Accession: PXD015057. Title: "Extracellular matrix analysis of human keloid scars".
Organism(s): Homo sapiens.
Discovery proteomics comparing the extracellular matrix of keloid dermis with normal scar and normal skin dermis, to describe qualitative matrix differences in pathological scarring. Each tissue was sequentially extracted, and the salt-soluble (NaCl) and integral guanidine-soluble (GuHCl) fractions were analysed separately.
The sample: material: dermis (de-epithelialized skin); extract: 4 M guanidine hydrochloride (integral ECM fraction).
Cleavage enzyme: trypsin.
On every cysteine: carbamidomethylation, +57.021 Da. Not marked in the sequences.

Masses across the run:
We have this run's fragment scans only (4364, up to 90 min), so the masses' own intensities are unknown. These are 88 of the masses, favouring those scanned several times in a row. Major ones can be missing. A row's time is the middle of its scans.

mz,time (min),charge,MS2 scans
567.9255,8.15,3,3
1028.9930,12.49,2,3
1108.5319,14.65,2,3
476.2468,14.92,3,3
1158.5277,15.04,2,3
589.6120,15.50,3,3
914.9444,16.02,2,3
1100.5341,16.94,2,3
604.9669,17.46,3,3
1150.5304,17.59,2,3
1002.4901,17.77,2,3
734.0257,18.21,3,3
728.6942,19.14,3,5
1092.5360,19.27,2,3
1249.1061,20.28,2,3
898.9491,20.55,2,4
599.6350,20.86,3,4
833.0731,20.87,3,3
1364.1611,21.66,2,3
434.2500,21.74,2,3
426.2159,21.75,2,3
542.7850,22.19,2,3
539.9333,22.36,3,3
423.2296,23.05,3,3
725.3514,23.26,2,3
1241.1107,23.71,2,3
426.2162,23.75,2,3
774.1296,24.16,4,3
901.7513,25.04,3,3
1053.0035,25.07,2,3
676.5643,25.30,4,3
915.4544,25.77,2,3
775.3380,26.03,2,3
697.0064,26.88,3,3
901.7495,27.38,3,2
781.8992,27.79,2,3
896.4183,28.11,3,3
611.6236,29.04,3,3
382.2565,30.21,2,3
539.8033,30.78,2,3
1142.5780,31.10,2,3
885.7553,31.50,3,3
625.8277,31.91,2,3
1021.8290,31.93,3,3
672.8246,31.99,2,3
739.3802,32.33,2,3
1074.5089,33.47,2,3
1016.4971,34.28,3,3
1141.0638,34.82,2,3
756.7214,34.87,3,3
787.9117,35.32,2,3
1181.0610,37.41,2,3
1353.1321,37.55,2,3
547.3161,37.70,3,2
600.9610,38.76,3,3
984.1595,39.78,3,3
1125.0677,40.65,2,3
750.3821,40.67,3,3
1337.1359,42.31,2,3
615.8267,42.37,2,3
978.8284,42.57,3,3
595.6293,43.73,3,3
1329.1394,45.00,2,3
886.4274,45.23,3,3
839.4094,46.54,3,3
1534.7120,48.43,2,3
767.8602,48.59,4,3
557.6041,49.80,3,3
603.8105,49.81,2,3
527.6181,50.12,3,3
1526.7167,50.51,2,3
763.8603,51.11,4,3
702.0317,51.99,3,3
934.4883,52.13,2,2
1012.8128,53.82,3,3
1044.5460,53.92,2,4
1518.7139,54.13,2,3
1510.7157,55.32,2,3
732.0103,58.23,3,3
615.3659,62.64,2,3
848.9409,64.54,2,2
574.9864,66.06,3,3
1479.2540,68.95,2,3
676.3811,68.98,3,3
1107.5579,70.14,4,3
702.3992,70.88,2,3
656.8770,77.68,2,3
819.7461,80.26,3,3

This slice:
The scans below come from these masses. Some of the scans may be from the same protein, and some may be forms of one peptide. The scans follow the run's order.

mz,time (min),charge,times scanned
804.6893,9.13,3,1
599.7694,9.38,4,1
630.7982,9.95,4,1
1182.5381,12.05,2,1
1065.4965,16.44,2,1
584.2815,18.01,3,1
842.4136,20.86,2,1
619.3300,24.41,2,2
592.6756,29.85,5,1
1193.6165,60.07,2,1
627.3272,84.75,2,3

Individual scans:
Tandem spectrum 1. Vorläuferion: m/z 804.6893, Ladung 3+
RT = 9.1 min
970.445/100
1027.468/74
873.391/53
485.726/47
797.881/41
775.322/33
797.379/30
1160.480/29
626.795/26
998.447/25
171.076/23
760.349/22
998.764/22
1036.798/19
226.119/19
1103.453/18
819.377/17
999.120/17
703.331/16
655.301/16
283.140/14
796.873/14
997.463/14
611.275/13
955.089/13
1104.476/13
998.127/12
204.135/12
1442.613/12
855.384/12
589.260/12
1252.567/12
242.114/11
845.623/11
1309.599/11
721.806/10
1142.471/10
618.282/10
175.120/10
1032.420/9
Peak labels: none made
ID: not identified

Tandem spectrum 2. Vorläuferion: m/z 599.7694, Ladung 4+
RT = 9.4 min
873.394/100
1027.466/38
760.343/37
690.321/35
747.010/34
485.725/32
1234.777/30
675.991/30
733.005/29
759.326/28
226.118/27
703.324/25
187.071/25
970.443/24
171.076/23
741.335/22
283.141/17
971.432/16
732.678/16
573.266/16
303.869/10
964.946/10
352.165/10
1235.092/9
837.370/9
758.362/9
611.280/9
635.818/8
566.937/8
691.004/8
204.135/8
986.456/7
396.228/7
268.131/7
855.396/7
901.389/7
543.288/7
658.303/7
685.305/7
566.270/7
Peak labels:
internal-P[+15.9949]G 171.08
b2 187.07
y2 204.14
internal-PQ 226.12
internal-GPQ 283.14
y7^2 352.17
y10^2 485.73
b6 573.27
b15^2 685.31
y7 703.32
b8 759.33
y8 760.34
y9-H2O 855.40
y9 873.39
y10 970.44
y11 1027.47
ID: GESGNKGEP[+15.9949]GSAGPQGPP[+15.9949]GPSGEEGK
Estimated confidence: 0.35

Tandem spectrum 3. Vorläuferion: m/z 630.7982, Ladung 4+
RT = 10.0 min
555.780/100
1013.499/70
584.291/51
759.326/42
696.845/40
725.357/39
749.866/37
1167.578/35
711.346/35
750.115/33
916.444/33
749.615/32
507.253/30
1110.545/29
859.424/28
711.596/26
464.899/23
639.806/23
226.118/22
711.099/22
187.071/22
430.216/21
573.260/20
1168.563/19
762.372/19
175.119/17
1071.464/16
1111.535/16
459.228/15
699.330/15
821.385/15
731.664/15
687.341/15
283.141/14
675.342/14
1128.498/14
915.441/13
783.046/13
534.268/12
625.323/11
Peak labels:
y1 175.12
b2 187.07
internal-PQ 226.12
internal-GPQ 283.14
y8^2 430.22
y14^3 464.90
y10^2 507.25
internal-PQGPPG 534.27
y11^2 555.78
b6 573.26
y12^2 584.29
y13-NH3^2 639.81
y6 675.34
y14^2 696.85
y15^2 725.36
b8 759.33
y7 762.37
y8 859.42
y9 916.44
y10 1013.50
b12 1071.46
y11 1110.55
b13 1128.50
y12 1167.58
ID: GESGNKGEPGSAGPQGPPGPSGEEGKR
Estimated confidence: 0.99

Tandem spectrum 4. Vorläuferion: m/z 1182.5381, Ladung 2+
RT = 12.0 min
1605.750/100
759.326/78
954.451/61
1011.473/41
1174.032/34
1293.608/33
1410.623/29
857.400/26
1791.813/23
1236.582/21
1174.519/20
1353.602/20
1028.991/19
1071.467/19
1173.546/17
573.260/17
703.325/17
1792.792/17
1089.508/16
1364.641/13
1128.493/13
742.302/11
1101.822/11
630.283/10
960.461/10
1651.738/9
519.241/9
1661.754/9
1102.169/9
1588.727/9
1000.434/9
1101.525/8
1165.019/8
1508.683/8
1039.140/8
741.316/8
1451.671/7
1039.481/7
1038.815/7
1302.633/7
Compared with scan 3, the neutral mass is about 156.10 Da lighter. The peaks in common include that scan's b6, b8, b12 and b13. Moved by the same mass: scan 3's y6 to 519.24 (y5 here), y8 to 703.33 (y7 here), y10 to 857.40 (y9 here), y11 to 954.45 (y10 here), y12 to 1011.47 (y11 here).
Peak labels:
y5 519.24
b6 573.26
b7 630.28
y7 703.33
b8-H2O 741.32
b8-NH3 742.30
b8 759.33
y9 857.40
y10 954.45
y21^2 960.46
b11 1000.43
y11 1011.47
b12 1071.47
y24^2 1089.51
b13 1128.49
parent-NH3^2 1174.03
y13 1236.58
y14 1293.61
b15 1353.60
y15 1364.64
b16 1410.62
y16 1451.67
y17 1508.68
y18-NH3 1588.73
y18 1605.75
b19 1661.75
y20 1791.81
ID: GESGNKGEPGSAGPQGPPGPSGEEGK
Estimated confidence: 0.99

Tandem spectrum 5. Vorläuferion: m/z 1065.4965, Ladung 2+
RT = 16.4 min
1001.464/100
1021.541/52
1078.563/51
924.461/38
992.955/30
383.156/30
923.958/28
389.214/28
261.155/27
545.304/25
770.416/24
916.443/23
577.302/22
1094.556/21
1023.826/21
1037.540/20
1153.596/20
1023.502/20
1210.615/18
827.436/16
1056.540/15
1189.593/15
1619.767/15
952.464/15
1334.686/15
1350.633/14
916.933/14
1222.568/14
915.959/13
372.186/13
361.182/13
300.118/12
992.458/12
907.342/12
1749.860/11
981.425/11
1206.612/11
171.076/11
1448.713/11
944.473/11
Peak labels:
internal-P[+15.9949]G 171.08
y3 261.16
y4-NH3 372.19
internal-P[+15.9949]GPD 383.16
y4 389.21
y6 545.30
y8 770.42
y9 827.44
y20^2 916.44
y22-H2O^2 992.46
y22-NH3^2 992.96
y22^2 1001.46
y11 1021.54
y12 1078.56
y13-NH3 1189.59
y13 1206.61
y15 1334.69
y16 1448.71
ID: GAP[+15.9949]GPDGNNGAQGPPGPQGVQGGK
Estimated confidence: 0.70

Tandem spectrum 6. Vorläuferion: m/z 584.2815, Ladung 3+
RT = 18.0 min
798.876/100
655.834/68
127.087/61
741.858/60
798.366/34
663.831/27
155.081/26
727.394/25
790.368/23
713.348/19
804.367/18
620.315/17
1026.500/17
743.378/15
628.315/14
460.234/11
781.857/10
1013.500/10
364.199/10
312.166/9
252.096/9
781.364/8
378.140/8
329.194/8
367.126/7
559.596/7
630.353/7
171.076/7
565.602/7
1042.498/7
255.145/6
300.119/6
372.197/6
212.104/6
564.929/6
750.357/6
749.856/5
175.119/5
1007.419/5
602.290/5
Peak labels:
a2 127.09
b2 155.08
internal-P[+15.9949]G 171.08
y1 175.12
internal-PN 212.10
b3-NH3 252.10
y2-NH3 255.15
internal-P[+15.9949]GE 300.12
y3-NH3 312.17
y3 329.19
y7^2 364.20
y4 460.23
y12^2 620.32
y13^2 655.83
y14^2 713.35
y7 727.39
y15^2 741.86
y16-NH3^2 790.37
y16^2 798.88
b11-NH3 1007.42
y10 1026.50
ID: GPNGDAGRP[+15.9949]GEPGLMGPR
Estimated confidence: 0.65
Also possible: GPNGDAGRPGEPGLM[+15.9949]GPR 0.20; GPNGDAGRPGEP[+15.9949]GLMGPR 0.15

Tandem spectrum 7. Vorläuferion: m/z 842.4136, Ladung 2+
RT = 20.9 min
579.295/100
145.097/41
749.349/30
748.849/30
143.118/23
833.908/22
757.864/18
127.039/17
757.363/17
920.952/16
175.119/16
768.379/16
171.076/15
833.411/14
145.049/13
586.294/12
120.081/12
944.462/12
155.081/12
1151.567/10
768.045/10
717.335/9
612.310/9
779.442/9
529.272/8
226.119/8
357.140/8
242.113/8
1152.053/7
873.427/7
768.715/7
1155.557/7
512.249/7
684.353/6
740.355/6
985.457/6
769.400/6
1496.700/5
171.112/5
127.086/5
Peak labels:
internal-GP-CO 127.09
a2 143.12
internal-GP 155.08
internal-P[+15.9949]G 171.08
b2 171.11
y1 175.12
internal-P[+15.9949]GA 242.11
internal-P[+15.9949]GAD 357.14
y5-NH3 512.25
y5 529.27
y12^2 579.30
y6 586.29
y7 717.34
y16-NH3^2 748.85
y16-NH3^2 isotope 749.35
y16^2 757.36
y16^2 isotope 757.86
parent-H2O^2 833.41
parent-NH3^2 833.91
y9 873.43
y10 944.46
b13 1155.56
y16-NH3 1496.70
ID: GLP[+15.9949]GADGRAGVMGPP[+15.9949]GSR
Estimated confidence: 0.35

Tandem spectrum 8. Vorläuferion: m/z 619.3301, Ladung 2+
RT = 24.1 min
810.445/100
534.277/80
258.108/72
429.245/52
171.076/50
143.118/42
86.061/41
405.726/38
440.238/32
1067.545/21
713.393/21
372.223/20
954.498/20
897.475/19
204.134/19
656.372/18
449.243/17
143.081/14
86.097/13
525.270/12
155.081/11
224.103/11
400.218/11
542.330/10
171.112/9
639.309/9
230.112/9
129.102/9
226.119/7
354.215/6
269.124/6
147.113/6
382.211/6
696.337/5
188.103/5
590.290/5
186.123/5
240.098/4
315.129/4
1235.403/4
Peak labels:
L/I immonium 86.10
y1-H2O 129.10
internal-P[+15.9949]G-CO 143.08
a2 143.12
y1 147.11
internal-PG 155.08
internal-P[+15.9949]G 171.08
b2 171.11
y2-H2O 186.12
y2 204.13
internal-GPA 226.12
internal-P[+15.9949]GS-H2O 240.10
internal-P[+15.9949]GS 258.11
internal-PGN 269.12
y4-H2O 354.22
y4 372.22
y9^2 405.73
y5 429.25
y10-H2O^2 440.24
y10^2 449.24
b6 525.27
y12^2 534.28
y6 542.33
y7 656.37
y8 713.39
y9 810.45
y10 897.48
y11 954.50
y12 1067.55
ID: GLP[+15.9949]GSPGNIGPAGK
Estimated confidence: 0.90

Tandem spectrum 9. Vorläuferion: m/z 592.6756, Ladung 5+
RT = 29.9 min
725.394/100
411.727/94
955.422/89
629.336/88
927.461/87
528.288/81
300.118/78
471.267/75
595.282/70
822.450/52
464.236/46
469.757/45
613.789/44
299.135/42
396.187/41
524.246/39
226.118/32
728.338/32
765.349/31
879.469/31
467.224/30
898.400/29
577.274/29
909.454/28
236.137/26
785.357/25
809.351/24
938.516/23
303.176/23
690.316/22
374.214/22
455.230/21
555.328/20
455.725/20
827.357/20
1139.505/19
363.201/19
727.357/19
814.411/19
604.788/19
Peak labels:
internal-PQ 226.12
y5^2 236.14
internal-P[+15.9949]GQ 299.14
internal-GEP[+15.9949] 300.12
y3 303.18
y4 374.21
b5 396.19
y10-H2O^2 455.23
y10-NH3^2 455.73
y10^2 464.24
b6 467.22
y5 471.27
b7 524.25
y6 528.29
b8-H2O 577.27
b8 595.28
y13-H2O^2 604.79
y13^2 613.79
y7 629.34
b9-H2O 690.32
b10 765.35
y9 814.41
y10-H2O 909.45
y10 927.46
ID: GPP[+15.9949]GAAGAP[+15.9949]GPQGFQGPAGEP[+15.9949]GEP[+15.9949]GQTGPAGAR
Estimated confidence: 0.35

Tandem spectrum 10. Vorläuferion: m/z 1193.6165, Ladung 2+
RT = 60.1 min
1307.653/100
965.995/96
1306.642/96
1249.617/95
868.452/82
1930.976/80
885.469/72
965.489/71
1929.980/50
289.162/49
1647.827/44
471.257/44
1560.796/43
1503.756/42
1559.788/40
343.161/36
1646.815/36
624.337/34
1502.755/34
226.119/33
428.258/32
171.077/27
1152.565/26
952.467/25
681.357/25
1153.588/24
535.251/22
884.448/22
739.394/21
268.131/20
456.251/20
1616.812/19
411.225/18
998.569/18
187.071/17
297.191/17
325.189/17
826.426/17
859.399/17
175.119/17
Peak labels:
internal-P[+15.9949]G 171.08
b2 187.07
internal-PGA 226.12
b3-H2O 268.13
b4 343.16
b5 456.25
b8 739.39
b9 826.43
y10-NH3 868.45
y10 885.47
y22^2 966.00
y13 1153.59
y15 1307.65
y17 1503.76
y18 1560.80
y19 1647.83
y22 1930.98
ID: GEVGLP[+15.9949]GLSGPVGPPGNPGANGLTGAK
Estimated confidence: 0.40

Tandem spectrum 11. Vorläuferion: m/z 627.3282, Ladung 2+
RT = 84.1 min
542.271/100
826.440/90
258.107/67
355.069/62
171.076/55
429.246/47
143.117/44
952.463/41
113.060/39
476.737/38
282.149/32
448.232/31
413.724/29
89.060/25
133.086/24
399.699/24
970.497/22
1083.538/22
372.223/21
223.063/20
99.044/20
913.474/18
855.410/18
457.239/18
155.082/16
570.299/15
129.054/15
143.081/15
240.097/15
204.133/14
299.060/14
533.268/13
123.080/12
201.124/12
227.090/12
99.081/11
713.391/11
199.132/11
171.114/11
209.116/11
Compared with scan 8, this peptide measures about 16.00 Da heavier. Shared peaks include that scan's b2, y2, y4, y5 and y8. Shifted by that mass, divided by the ion's charge: that scan's y9 to 826.44, y9^2 to 413.72, y10 to 913.47, y10^2 to 457.24, y11 to 970.50.
Peak labels:
internal-P[+15.9949]G-CO 143.08
a2 143.12
internal-GP 155.08
internal-P[+15.9949]G 171.08
b2 171.11
y2 204.13
internal-P[+15.9949]GS-H2O 240.10
internal-P[+15.9949]GS 258.11
y4 372.22
y9^2 413.72
y5 429.25
y10-H2O^2 448.23
y10^2 457.24
y12-H2O^2 533.27
y12^2 542.27
y8 713.39
y9 826.44
y10 913.47
y11 970.50
y12 1083.54
ID: GLP[+15.9949]GSP[+15.9949]GNIGPAGK
Estimated confidence: 0.90

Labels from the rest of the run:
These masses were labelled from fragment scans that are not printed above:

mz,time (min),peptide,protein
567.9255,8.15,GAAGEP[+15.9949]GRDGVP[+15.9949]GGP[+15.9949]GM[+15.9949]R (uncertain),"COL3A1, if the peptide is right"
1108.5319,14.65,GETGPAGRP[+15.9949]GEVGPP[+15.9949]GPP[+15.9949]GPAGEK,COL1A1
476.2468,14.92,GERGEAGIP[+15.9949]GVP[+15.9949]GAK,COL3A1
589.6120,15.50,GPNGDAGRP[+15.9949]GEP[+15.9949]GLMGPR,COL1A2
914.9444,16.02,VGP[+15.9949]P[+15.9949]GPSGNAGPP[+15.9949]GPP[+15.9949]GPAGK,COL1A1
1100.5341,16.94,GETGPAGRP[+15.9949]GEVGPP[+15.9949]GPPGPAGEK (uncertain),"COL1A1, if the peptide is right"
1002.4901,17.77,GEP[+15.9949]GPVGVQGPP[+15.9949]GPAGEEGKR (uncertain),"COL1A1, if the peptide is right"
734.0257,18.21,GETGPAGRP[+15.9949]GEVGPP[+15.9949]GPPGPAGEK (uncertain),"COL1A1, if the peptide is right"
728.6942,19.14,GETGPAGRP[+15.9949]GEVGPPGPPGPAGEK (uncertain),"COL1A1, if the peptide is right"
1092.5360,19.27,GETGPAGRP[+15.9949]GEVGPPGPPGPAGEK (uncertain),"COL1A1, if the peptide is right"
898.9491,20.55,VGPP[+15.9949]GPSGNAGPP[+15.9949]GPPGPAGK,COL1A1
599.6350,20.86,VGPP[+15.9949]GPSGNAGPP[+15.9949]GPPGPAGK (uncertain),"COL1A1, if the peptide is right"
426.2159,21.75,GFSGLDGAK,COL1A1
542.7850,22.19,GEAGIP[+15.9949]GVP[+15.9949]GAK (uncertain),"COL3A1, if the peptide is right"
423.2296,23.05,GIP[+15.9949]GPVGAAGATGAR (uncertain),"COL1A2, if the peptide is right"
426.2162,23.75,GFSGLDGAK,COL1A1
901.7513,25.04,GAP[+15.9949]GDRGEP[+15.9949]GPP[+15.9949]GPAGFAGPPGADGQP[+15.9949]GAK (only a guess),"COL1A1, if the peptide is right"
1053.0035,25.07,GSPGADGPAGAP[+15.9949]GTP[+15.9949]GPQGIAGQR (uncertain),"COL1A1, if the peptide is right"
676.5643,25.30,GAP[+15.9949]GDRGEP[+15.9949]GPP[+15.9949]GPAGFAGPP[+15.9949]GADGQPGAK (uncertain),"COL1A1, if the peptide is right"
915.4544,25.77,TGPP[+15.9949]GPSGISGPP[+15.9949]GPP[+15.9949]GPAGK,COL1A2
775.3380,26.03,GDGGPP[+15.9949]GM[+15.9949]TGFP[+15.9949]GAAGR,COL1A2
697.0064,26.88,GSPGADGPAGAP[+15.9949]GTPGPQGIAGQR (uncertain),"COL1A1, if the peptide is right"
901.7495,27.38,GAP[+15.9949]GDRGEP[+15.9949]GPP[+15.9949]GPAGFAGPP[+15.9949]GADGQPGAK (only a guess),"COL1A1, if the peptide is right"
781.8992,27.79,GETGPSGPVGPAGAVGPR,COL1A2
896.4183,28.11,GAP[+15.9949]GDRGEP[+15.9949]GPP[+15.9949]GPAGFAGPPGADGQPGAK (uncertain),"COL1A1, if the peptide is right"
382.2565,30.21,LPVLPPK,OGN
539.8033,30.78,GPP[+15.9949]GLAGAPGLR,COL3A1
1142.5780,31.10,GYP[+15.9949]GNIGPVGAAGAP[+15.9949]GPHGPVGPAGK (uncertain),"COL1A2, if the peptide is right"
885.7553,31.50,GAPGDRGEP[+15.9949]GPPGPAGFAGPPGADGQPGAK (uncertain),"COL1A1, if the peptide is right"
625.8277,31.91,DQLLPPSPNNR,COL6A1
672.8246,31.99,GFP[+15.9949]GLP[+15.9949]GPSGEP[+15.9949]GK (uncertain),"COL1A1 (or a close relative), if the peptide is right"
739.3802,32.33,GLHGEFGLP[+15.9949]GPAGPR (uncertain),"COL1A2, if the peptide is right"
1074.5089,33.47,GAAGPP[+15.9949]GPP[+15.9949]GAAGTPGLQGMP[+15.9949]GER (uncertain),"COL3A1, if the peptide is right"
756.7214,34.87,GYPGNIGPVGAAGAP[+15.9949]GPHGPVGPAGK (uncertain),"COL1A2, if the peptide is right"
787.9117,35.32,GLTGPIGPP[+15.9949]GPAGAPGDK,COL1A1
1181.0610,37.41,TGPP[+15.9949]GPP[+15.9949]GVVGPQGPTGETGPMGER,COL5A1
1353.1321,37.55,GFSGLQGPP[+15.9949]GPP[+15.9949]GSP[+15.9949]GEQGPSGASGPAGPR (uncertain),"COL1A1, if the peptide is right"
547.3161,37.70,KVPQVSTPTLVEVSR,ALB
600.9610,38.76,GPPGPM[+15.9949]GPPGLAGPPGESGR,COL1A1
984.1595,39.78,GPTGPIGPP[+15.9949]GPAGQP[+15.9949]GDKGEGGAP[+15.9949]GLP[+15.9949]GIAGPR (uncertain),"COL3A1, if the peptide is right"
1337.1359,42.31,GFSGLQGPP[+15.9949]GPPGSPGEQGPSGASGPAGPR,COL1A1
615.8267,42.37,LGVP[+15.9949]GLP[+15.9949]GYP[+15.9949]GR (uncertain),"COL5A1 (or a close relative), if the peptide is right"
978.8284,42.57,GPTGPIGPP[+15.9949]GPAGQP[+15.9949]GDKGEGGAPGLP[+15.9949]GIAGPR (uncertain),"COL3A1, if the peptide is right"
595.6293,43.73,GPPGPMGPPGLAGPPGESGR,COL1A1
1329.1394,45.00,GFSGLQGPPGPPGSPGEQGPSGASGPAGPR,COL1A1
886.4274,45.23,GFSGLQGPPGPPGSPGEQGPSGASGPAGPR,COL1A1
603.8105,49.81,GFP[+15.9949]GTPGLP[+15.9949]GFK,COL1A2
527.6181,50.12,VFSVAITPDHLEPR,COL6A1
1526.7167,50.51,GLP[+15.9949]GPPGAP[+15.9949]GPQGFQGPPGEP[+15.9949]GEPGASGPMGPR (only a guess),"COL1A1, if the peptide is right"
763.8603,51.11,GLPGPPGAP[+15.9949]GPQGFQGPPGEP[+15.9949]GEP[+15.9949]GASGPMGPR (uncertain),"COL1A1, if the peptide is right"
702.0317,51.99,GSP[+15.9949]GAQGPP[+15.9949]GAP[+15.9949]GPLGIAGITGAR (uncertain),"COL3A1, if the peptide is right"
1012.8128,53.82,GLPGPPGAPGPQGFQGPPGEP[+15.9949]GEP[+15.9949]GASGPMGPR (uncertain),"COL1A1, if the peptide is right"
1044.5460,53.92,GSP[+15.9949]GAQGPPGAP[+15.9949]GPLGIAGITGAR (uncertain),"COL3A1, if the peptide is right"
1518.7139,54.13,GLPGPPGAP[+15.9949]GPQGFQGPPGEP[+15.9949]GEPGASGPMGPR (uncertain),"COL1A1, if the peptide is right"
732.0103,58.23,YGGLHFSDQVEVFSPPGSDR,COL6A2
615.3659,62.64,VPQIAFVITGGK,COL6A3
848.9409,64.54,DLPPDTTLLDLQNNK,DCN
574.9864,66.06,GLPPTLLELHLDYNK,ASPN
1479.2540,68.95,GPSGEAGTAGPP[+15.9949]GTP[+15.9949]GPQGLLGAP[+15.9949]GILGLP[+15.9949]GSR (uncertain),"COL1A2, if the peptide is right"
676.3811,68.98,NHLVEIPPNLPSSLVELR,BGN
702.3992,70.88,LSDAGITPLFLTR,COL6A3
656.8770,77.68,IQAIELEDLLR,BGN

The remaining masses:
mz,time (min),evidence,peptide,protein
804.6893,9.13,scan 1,unlabelled,-
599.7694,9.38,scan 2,GESGNKGEP[+15.9949]GSAGPQGPP[+15.9949]GPSGEEGK (only a guess),"COL1A2, if the peptide is right"
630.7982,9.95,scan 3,GESGNKGEPGSAGPQGPPGPSGEEGKR,COL1A2
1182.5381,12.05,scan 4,GESGNKGEPGSAGPQGPPGPSGEEGK,COL1A2
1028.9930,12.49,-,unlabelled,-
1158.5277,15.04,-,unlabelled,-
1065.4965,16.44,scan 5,GAP[+15.9949]GPDGNNGAQGPPGPQGVQGGK (uncertain),"COL1A2, if the peptide is right"
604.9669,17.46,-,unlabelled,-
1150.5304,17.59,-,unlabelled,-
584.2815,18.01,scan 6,GPNGDAGRP[+15.9949]GEPGLMGPR (site uncertain),COL1A2
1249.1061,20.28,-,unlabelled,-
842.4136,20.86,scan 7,GLP[+15.9949]GADGRAGVMGPP[+15.9949]GSR (only a guess),"COL1A2, if the peptide is right"
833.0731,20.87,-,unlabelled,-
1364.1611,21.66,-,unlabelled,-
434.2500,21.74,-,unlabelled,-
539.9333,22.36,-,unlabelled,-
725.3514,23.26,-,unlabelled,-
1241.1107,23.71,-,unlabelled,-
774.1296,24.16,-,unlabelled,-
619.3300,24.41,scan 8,GLP[+15.9949]GSPGNIGPAGK,COL1A2
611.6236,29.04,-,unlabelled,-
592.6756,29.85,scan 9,GPP[+15.9949]GAAGAP[+15.9949]GPQGFQGPAGEP[+15.9949]GEP[+15.9949]GQTGPAGAR (only a guess),"COL1A2, if the peptide is right"
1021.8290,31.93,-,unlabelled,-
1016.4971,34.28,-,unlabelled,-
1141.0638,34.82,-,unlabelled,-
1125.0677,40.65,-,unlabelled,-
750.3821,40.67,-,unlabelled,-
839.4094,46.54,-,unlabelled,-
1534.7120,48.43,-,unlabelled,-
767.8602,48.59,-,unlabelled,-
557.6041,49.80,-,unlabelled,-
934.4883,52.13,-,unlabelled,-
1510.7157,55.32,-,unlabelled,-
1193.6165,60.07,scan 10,GEVGLP[+15.9949]GLSGPVGPPGNPGANGLTGAK (only a guess),"COL1A2, if the peptide is right"
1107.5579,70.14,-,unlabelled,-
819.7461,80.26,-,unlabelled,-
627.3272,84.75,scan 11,GLP[+15.9949]GSP[+15.9949]GNIGPAGK,COL1A2

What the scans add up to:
- Scans 3, 4, 6, 8 and 11: 4 peptides of Collagen alpha-2(I) chain (COL1A2, P08123). These scans cover residues 355-381 and 433-464 of its 1366 residues. Scans 2, 5, 7, 9 and 10 may belong here too.